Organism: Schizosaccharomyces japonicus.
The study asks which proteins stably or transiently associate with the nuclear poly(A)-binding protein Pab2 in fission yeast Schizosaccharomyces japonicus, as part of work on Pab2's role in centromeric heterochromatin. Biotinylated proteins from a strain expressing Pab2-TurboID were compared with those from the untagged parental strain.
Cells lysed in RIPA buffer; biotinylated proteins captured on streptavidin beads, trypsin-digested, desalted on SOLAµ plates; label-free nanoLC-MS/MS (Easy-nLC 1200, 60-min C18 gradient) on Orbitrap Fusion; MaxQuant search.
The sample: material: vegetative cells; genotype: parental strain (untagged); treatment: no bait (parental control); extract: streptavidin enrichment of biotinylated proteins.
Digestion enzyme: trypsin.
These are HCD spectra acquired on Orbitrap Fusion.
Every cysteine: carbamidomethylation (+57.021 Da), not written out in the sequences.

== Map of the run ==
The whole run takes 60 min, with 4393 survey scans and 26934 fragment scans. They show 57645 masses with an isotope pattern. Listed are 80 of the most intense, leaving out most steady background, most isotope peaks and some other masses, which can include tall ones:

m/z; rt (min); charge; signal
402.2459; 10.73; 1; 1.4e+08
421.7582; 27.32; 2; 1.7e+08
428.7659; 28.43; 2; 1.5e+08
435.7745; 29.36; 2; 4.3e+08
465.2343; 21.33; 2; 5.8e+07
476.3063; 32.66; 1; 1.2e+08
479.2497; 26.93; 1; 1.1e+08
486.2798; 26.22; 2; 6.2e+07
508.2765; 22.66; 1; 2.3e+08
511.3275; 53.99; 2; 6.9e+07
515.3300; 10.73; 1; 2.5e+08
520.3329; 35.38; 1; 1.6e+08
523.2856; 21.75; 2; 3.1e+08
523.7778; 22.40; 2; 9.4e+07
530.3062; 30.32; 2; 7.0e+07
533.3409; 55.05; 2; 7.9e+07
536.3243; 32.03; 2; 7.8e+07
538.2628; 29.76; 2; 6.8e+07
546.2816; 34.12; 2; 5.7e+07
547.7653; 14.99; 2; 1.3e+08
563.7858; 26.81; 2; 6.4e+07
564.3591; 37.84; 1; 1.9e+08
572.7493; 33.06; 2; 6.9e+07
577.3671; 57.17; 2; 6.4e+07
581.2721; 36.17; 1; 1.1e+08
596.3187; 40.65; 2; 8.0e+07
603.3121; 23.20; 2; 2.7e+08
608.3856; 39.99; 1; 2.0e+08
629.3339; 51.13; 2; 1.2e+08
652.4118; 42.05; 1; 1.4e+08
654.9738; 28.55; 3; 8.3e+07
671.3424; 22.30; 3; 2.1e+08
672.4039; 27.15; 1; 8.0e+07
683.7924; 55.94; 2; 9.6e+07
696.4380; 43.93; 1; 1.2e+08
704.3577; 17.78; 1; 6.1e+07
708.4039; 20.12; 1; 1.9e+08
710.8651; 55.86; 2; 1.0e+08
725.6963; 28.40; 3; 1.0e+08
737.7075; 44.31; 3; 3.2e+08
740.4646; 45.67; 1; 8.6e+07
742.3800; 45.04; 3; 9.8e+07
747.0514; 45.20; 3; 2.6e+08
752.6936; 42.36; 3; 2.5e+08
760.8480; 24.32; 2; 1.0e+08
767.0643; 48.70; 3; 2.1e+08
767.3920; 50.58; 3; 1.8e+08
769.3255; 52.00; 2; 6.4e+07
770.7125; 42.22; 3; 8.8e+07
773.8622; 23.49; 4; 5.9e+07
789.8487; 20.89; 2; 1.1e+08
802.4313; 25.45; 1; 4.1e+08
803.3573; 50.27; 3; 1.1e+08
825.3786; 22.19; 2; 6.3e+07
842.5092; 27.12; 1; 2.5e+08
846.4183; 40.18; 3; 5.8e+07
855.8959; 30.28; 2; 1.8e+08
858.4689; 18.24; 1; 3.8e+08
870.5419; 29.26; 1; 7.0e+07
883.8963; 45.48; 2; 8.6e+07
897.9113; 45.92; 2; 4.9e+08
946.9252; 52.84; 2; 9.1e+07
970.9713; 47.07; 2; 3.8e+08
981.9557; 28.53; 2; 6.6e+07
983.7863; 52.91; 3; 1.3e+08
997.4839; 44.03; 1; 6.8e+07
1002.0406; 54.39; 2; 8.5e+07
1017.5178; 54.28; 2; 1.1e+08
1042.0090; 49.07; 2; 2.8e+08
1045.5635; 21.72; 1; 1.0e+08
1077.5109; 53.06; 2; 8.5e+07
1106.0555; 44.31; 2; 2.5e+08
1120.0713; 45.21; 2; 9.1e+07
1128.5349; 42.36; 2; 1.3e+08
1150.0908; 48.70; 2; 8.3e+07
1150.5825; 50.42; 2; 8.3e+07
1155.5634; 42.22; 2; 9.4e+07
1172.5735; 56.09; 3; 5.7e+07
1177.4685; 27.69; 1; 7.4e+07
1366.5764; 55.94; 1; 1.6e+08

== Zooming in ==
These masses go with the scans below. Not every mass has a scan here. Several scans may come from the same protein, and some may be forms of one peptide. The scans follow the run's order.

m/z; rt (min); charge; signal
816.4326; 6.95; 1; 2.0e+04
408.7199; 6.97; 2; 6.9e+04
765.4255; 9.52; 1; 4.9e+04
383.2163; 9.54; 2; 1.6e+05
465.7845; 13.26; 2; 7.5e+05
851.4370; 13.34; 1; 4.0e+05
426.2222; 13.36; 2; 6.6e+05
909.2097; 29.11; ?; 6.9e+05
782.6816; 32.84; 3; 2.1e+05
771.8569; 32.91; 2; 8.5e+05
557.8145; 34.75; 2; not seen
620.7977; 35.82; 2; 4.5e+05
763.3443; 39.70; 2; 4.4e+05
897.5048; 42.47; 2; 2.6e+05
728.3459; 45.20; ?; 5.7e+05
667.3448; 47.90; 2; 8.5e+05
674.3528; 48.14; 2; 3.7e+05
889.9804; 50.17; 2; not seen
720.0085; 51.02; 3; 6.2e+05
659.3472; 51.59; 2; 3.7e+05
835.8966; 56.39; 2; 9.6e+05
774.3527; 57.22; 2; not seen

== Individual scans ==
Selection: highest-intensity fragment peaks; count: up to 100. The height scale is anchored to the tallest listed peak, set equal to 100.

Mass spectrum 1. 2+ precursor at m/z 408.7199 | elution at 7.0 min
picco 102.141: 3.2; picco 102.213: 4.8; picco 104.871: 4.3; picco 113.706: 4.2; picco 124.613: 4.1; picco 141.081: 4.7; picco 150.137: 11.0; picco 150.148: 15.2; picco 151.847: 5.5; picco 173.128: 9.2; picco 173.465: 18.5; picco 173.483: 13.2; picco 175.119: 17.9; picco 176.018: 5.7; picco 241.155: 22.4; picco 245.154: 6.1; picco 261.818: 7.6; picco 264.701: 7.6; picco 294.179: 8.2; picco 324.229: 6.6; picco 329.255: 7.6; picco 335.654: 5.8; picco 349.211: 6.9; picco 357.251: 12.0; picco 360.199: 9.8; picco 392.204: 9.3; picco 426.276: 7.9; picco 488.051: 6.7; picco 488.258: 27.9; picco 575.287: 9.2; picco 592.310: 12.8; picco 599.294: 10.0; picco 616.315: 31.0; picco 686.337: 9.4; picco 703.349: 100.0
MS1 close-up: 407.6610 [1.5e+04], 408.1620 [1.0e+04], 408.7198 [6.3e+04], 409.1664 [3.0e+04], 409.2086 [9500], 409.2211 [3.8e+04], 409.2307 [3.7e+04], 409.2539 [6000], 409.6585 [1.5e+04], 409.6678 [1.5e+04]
Top hit: ISQQGQR
Estimated probability: 0.99
Matched peaks: 173.128: a2, 175.119: y1, 360.199: y3, 488.258: y4, 599.294: y5-NH3, 616.315: y5, 703.349: y6

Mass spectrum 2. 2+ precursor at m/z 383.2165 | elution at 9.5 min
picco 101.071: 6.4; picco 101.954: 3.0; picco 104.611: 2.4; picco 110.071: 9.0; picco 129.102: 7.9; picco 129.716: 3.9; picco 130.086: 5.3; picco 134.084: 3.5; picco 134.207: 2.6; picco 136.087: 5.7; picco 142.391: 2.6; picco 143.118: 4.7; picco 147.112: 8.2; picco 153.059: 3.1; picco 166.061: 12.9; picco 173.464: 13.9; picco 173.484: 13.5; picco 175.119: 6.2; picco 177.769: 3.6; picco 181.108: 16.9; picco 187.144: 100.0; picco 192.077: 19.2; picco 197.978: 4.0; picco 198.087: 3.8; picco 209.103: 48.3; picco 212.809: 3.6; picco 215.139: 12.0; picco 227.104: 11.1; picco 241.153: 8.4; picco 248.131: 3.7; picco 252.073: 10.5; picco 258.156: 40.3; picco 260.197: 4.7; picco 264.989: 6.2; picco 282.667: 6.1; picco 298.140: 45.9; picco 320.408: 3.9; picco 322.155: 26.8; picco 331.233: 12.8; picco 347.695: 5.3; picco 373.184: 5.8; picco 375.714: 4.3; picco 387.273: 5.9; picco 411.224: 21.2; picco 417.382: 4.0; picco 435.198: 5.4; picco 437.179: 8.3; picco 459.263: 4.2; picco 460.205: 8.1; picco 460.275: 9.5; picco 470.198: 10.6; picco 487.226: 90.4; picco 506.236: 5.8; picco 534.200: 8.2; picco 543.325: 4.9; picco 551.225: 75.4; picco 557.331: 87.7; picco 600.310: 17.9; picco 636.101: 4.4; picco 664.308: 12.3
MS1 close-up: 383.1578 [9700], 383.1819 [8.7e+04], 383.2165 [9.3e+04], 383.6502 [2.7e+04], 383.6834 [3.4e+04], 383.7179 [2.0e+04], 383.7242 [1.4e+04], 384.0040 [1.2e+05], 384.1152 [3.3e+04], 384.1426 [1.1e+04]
Top hit: AHPEALK
Estimated probability: 0.99
Matched peaks: 110.071: Imm-H, 129.102: y1-H2O, 130.086: y1-NH3, 147.112: y1, 181.108: a2, 209.103: b2, 260.197: y2, 298.140: internal PEA, 331.233: y3, 347.695: y6++, 411.224: internal PEAL, 435.198: b4, 460.275: y4, 506.236: b5, 557.331: y5

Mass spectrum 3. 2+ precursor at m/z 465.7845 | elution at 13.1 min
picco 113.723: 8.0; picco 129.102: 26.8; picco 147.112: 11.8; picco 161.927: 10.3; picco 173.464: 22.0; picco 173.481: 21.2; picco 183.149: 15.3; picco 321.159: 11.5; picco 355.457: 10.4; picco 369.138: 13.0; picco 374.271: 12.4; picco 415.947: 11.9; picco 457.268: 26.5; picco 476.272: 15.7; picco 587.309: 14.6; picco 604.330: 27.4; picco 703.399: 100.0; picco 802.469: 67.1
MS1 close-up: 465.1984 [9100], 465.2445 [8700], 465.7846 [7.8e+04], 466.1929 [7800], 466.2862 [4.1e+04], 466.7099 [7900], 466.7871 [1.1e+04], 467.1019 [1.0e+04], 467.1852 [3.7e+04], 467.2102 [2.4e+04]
Top hit: KVVQSLEK
Estimated probability: 0.99
Matched peaks: 129.102: y1-H2O, 147.112: y1, 457.268: precursor-NH3++, 476.272: y4, 587.309: y5-NH3, 604.330: y5, 703.399: y6, 802.469: y7

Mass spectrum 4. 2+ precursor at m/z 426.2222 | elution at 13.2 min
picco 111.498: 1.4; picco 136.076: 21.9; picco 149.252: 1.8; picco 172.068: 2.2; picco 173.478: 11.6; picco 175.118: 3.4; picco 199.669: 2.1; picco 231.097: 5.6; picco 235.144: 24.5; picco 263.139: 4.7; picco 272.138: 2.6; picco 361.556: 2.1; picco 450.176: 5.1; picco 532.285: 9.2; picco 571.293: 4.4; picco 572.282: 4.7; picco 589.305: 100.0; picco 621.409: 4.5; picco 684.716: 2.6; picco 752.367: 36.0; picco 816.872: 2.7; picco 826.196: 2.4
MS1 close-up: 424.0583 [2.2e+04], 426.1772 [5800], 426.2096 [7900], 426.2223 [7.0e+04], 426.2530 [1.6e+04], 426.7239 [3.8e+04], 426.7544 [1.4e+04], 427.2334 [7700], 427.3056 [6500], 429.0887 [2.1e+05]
Top hit: VYGGSVNR
Estimated probability: 0.99
Matched peaks: 136.076: Imm-Y, 175.118: y1, 235.144: a2, 263.139: b2, 272.138: y2-NH3, 532.285: y5, 571.293: y6-H2O, 572.282: y6-NH3, 589.305: y6, 752.367: y7

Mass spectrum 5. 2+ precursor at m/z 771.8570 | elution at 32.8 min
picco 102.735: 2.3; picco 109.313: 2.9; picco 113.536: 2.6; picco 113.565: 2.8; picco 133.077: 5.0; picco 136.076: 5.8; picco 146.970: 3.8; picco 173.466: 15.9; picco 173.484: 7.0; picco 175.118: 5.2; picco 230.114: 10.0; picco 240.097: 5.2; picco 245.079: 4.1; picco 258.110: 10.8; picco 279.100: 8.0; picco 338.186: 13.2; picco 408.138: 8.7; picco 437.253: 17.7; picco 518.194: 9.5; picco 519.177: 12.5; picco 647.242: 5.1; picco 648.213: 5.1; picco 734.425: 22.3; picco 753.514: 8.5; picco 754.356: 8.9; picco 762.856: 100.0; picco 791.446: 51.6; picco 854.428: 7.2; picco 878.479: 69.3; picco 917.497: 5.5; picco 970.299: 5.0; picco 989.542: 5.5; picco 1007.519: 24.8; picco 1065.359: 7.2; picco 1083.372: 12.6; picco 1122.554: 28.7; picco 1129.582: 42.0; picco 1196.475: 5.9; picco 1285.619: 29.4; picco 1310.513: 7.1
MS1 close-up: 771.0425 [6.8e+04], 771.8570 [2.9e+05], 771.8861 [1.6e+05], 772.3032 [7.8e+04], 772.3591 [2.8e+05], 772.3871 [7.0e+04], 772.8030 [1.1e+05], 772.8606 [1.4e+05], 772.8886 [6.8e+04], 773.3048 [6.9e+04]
Top hit: QEYDESGPSIVYR
Estimated probability: 0.99
Matched peaks: 136.076: Imm-Y, 175.118: y1, 230.114: a2, 240.097: b2-H2O, 245.079: internal DE, 258.110: b2, 279.100: internal YD, 338.186: y2, 437.253: y3, 518.194: b4-H2O, 519.177: b4-NH3, 647.242: b5-H2O, 648.213: b5-NH3, 734.425: y6, 762.856: precursor-H2O++, 791.446: y7, 878.479: y8, 1007.519: y9, 1122.554: y10, 1285.619: y11

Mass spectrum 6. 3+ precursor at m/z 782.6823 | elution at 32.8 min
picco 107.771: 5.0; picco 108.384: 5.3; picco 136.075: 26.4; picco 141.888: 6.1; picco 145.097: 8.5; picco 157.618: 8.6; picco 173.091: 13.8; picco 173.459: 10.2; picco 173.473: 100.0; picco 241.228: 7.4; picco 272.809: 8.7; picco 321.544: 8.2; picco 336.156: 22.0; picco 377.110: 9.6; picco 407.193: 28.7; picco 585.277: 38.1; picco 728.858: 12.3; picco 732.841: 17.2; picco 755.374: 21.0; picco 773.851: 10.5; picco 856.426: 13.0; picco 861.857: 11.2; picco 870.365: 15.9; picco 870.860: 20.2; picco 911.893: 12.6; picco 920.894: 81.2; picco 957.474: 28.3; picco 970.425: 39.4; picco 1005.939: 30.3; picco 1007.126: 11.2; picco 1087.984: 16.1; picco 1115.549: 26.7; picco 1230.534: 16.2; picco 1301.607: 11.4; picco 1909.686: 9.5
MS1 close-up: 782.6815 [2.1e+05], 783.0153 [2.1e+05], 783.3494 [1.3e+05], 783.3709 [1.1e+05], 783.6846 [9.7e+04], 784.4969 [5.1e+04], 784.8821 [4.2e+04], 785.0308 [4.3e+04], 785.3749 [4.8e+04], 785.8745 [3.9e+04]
Top hit: TAYAVTCDYADGTTTGISAHDR
Estimated probability: 0.99
Matched peaks: 136.075: Imm-Y, 145.097: a2, 173.091: b2, 336.156: b3, 377.110: internal TCD, 407.193: b4, 585.277: y5, 732.841: y14++, 755.374: y7, 856.426: y8, 861.857: y16-NH3++, 870.365: y16++, 870.860: y16++ M+1, 911.893: y17-H2O++, 920.894: y17++, 957.474: y9, 970.425: y18++, 1005.939: y19++, 1115.549: y11, 1301.607: y13

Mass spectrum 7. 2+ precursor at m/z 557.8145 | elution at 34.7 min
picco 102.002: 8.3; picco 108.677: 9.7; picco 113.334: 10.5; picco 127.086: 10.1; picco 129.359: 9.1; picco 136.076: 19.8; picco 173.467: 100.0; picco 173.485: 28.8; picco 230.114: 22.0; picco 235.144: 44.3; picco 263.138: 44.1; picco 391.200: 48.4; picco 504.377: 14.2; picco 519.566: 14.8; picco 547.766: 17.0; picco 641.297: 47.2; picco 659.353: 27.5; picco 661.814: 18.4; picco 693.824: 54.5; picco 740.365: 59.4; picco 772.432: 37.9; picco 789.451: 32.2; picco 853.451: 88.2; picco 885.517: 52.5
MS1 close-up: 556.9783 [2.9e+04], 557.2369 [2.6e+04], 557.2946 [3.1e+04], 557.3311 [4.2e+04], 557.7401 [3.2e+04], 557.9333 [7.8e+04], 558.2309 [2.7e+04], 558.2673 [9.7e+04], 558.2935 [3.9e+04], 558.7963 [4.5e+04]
Top hit: TQLLNADLAR
Estimated probability: 0.80
Not ruled out: something else, 0.20
Matched peaks: 230.114: b2, 659.353: y6, 772.432: y7, 885.517: y8

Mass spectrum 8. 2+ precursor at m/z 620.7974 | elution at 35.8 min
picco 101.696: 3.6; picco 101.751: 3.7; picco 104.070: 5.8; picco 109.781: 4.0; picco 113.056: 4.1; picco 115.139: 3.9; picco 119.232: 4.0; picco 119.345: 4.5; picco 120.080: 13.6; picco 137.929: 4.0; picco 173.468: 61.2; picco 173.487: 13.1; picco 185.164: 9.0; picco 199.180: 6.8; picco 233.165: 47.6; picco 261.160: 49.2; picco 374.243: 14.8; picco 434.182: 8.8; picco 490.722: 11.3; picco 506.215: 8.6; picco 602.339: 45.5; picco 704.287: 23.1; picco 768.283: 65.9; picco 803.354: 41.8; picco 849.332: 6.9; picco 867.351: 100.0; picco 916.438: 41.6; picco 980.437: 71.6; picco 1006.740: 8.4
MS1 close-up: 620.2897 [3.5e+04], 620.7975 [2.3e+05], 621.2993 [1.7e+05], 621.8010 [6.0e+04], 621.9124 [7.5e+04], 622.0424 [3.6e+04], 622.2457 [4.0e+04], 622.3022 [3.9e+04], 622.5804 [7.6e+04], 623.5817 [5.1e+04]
Top hit: FLIVM[Oxidation]DDESR
Estimated probability: 0.90
Matched peaks: 120.080: Imm-F, 233.165: a2, 261.160: b2, 374.243: b3, 434.182: y7++, 490.722: y8++, 506.215: y4, 602.339: b5-H2O, 704.287: y6-CH4SO, 768.283: y6, 803.354: y7-CH4SO, 849.332: y7-H2O, 867.351: y7, 916.438: y8-CH4SO, 980.437: y8

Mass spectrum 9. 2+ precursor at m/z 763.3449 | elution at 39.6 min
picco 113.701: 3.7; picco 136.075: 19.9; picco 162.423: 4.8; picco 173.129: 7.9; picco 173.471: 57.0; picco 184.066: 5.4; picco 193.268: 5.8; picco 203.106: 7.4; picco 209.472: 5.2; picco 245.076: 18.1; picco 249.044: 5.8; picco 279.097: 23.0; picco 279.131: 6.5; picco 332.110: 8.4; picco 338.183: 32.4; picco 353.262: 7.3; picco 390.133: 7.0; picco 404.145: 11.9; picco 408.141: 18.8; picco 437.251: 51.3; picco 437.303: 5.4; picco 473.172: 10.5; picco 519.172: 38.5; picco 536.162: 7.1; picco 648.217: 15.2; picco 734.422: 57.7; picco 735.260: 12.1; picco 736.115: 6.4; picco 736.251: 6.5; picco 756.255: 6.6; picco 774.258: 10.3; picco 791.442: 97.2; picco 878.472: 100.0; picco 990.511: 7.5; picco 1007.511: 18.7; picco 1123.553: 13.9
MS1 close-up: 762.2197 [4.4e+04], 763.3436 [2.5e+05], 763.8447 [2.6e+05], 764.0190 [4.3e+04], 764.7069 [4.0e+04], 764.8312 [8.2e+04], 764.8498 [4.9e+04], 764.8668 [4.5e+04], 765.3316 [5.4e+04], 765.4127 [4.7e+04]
Compared with scan 5, this peptide measures about 17.02 Da lighter. Shared peaks include scan 5's y2, y3, y6, y7, y8 and y9.
Top hit: [Gln->pyro-Glu]-QEYDESGPSIVYR
Estimated probability: 0.99
Matched peaks: 136.075: Imm-Y, 245.076: internal DE, 279.097: internal YD, 332.110: internal DES, 338.183: y2, 390.133: internal EYD-H2O, 404.145: b3, 408.141: internal EYD, 437.251: y3, 519.172: b4, 648.217: b5, 734.422: y6, 774.258: b7-H2O, 791.442: y7, 878.472: y8, 1007.511: y9

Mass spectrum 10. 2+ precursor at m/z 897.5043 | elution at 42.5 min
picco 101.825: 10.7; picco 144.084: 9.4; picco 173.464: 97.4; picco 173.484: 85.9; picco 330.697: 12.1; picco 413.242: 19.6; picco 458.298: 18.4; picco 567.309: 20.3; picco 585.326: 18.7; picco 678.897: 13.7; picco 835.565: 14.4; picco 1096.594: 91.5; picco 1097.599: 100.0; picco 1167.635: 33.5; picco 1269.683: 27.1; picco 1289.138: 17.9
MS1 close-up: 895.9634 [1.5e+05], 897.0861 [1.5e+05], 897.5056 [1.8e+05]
Top hit: ILADLTAPTPQNTPLTK
Estimated probability: 0.90
Matched peaks: 413.242: b4, 458.298: y4, 1096.594: y10, 1097.599: y10 M+1, 1167.635: y11

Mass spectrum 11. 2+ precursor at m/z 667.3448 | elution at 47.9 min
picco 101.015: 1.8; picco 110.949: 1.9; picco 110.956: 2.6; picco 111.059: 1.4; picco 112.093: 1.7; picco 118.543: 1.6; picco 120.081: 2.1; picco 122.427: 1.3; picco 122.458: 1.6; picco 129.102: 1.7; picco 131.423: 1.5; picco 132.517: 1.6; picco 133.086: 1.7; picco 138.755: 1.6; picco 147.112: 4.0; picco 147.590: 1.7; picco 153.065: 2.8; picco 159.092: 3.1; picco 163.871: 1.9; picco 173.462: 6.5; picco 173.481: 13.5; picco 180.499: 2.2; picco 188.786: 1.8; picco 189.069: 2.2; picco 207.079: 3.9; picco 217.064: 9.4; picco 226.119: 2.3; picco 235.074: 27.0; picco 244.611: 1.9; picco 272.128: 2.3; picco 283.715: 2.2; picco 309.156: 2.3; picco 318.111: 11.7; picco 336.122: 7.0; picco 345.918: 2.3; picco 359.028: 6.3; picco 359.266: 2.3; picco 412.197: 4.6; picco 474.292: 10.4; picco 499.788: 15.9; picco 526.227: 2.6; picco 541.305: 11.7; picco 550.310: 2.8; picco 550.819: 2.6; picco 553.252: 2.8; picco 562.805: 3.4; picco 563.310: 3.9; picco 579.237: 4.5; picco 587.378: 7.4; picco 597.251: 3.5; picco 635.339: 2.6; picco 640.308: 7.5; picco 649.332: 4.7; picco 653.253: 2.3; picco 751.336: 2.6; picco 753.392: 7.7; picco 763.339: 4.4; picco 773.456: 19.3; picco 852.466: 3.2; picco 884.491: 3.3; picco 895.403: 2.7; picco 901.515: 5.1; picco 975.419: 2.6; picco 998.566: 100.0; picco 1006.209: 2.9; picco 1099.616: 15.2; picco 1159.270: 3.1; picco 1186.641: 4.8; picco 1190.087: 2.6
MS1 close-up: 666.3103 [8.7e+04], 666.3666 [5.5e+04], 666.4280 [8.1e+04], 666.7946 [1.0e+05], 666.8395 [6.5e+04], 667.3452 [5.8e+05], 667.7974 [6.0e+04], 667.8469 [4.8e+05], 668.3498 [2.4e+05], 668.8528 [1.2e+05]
Top hit: M[Oxidation]STPQWIDIVK
Estimated probability: 0.99
Matched peaks: 129.102: y1-H2O, 147.112: y1, 159.092: Imm-W, 207.079: a2, 217.064: b2-H2O, 226.119: internal PQ, 235.074: b2, 318.111: b3-H2O, 336.122: b3, 359.266: y3, 412.197: internal PQW, 474.292: y4, 499.788: y8++, 541.305: y9-H2O++, 550.310: y9++, 587.378: y5, 640.308: internal PQWID, 753.392: internal PQWIDI, 773.456: y6, 884.491: y7-NH3, 901.515: y7, 975.419: b8, 998.566: y8, 1099.616: y9, 1186.641: y10

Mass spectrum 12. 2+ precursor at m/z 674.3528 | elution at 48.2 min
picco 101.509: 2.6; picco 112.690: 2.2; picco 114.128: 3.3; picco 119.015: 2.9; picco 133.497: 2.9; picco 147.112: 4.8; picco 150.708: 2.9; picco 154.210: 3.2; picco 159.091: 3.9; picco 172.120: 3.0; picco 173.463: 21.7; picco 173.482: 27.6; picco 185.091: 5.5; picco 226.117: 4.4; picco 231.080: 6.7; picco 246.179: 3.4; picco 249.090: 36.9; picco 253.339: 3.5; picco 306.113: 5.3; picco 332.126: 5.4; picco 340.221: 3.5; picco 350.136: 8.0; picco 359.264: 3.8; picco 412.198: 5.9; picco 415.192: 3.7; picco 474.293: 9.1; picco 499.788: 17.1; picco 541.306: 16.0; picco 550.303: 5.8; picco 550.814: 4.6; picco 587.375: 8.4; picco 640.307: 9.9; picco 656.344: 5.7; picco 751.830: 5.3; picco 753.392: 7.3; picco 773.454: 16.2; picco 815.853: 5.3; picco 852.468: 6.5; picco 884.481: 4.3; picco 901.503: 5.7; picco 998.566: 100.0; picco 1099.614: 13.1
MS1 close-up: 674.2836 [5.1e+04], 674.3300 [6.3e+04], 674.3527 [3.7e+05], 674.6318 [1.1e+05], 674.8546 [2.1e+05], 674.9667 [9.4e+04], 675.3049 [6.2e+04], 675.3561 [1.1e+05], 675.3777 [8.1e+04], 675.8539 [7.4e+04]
Top hit: M[Oxidation]TTPQWIDIVK
Estimated probability: 0.99
Matched peaks: 147.112: y1, 159.091: Imm-W, 185.091: b2-CH4SO, 226.117: internal PQ, 231.080: b2-H2O, 246.179: y2, 249.090: b2, 332.126: b3-H2O, 350.136: b3, 359.264: y3, 412.198: internal PQW, 474.293: y4, 499.788: y8++, 541.306: y9-H2O++, 550.303: y9++, 587.375: y5, 640.307: internal PQWID, 753.392: internal PQWIDI, 773.454: y6, 884.481: y7-NH3, 901.503: y7, 998.566: y8, 1099.614: y9

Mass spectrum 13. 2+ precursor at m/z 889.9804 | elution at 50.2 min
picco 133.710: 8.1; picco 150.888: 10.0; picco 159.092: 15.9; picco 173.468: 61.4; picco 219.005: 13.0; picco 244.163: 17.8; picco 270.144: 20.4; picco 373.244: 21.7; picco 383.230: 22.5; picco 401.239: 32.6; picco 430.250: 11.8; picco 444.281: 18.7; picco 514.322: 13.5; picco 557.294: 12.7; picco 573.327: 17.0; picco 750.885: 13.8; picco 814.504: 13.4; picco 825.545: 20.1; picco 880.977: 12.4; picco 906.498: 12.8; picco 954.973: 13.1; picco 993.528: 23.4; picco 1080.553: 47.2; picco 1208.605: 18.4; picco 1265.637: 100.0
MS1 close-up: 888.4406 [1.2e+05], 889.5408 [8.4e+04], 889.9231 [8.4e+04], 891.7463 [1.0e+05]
Top hit: LSSLIGQSSGYIESLPK
Estimated probability: 0.99
Matched peaks: 244.163: y2, 270.144: b3-H2O, 373.244: a4, 383.230: b4-H2O, 401.239: b4, 444.281: y4, 514.322: b5, 573.327: y5, 880.977: precursor-H2O++, 906.498: y8, 993.528: y9, 1080.553: y10, 1208.605: y11, 1265.637: y12

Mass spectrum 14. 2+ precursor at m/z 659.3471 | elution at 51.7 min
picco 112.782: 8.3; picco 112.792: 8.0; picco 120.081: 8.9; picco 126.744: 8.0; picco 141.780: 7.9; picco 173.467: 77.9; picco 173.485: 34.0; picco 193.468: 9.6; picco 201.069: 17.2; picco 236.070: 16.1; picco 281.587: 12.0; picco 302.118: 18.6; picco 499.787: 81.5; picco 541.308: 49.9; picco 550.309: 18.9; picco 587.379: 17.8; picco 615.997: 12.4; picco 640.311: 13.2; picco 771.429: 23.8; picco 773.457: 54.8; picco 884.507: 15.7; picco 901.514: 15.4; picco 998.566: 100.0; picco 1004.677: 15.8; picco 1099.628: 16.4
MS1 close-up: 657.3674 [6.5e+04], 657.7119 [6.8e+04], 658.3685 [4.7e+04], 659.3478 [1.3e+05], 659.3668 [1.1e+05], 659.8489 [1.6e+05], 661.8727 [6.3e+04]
Compared with scan 11, this peptide measures about 16.00 Da lighter. The peaks in common include scan 11's y5, y6, y7, y8, y8++, y9 and y9++.
Top hit: MSTPQWIDIVK
Estimated probability: 0.99
Matched peaks: 201.069: b2-H2O, 302.118: b3-H2O, 499.787: y8++, 541.308: y9-H2O++, 550.309: y9++, 587.379: y5, 640.311: internal PQWID, 773.457: y6, 901.514: y7, 998.566: y8, 1099.628: y9

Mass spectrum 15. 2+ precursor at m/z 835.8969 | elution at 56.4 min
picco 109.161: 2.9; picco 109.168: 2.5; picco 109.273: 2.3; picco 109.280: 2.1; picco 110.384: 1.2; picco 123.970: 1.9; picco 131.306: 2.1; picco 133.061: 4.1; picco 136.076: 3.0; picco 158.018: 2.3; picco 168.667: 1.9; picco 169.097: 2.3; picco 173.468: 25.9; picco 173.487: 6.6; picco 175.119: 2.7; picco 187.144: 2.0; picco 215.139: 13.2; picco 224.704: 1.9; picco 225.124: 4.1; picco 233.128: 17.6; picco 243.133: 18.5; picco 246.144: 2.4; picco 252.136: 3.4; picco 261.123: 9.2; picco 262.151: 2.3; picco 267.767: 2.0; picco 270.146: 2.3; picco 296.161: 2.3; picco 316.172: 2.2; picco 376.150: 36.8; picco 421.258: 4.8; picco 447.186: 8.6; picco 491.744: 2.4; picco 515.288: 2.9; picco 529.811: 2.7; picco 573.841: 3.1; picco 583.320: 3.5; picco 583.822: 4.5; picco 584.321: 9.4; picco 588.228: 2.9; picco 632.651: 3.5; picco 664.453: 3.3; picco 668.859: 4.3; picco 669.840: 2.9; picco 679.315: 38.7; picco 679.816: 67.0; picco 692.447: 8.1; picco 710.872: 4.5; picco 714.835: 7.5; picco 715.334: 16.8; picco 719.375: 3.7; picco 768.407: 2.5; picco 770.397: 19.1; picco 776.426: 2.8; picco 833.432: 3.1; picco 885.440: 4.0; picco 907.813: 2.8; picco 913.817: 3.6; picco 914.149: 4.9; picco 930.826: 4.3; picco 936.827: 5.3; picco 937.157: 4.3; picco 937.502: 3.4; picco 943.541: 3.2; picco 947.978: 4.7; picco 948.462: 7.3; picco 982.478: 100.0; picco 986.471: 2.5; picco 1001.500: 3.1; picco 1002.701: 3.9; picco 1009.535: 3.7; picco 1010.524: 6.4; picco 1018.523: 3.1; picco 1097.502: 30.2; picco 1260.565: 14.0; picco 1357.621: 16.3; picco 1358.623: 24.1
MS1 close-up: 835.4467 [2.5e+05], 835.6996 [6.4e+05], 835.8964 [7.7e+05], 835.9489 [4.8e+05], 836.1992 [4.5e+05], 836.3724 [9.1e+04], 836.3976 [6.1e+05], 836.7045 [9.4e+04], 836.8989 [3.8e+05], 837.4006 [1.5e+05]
Top hit: ELAPYDPDWYFVR
Estimated probability: 0.99
Matched peaks: 136.076: Imm-Y, 169.097: internal AP, 175.119: y1, 215.139: a2, 225.124: b2-H2O, 233.128: internal PY-CO, 243.133: b2, 261.123: internal PY, 296.161: b3-H2O, 376.150: internal PYD, 421.258: y3, 447.186: internal APYD, 491.744: y7++, 584.321: y4, 588.228: internal PYDPD, 679.315: y10++, 714.835: y11++, 770.397: y5, 885.440: y6, 982.478: y7, 1097.502: y8, 1260.565: y9, 1357.621: y10, 1358.623: y10 M+1

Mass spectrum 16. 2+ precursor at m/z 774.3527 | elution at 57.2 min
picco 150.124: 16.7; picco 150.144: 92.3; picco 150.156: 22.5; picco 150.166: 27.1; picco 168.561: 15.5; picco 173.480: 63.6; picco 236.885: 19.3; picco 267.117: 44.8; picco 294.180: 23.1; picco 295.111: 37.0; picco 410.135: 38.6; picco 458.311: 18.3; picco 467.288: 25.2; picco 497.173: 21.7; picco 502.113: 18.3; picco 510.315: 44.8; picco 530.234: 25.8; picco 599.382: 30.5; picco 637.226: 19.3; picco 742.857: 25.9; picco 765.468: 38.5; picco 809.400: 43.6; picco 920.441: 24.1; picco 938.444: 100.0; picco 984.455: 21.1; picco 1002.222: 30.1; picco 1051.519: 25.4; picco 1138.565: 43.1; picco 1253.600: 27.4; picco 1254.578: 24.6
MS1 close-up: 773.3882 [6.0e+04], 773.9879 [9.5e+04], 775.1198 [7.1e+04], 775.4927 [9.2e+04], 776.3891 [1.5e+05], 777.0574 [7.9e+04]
Top hit: M[Oxidation]FDSIESAIEDFK
Estimated probability: 0.99
Matched peaks: 267.117: a2, 294.180: y2, 295.111: b2, 410.135: b3, 497.173: b4, 809.400: y7, 920.441: y8-H2O, 938.444: y8, 1051.519: y9, 1138.565: y10, 1253.600: y11

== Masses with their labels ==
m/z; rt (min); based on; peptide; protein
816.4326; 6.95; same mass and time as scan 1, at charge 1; ISQQGQR; rps19b
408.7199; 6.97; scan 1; ISQQGQR; rps19b
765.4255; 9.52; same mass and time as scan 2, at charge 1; AHPEALK; rib3
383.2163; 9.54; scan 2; AHPEALK; rib3
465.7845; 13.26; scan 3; KVVQSLEK; rps19b
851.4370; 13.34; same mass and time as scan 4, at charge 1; VYGGSVNR; rps19b
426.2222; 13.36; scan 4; VYGGSVNR; rps19b
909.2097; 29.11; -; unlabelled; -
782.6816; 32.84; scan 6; TAYAVTCDYADGTTTGISAHDR; rib3
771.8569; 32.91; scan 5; QEYDESGPSIVYR; act1
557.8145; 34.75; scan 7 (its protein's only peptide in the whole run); TQLLNADLAR (uncertain); Uncharacterized protein (B6JWE0), if the peptide is right (rests on one peptide)
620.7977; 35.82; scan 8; FLIVM[Oxidation]DDESR; rib3
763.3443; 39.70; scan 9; [Gln->pyro-Glu]-QEYDESGPSIVYR; act1
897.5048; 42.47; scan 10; ILADLTAPTPQNTPLTK; nap2
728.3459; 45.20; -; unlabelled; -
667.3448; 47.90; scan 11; M[Oxidation]STPQWIDIVK; rps19b
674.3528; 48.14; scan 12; M[Oxidation]TTPQWIDIVK; a variant or close relative of rps19b
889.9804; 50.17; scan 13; LSSLIGQSSGYIESLPK; nap2
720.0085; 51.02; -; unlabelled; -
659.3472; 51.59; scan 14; MSTPQWIDIVK; rps19b
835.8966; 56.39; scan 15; ELAPYDPDWYFVR; rps19b
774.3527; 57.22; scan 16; M[Oxidation]FDSIESAIEDFK; rib3

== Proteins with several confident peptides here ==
- Scans 1, 3, 4, 11, 12, 14 and 15: 6 peptides of 40S ribosomal protein S19 (rps19b, B6K269) or of its close relatives.
- Scans 2, 6, 8 and 16: 4 peptides of 3,4-dihydroxy-2-butanone 4-phosphate synthase (rib3, B6JVR4). These scans cover residues 1-13, 17-26, 82-103 and 202-208 of its 208 residues.
- Scans 10 and 13: 2 peptides of Nucleosome assembly protein Nap2 (nap2, B6JX16). These scans cover residues 11-27 and 73-89 of its 379 residues.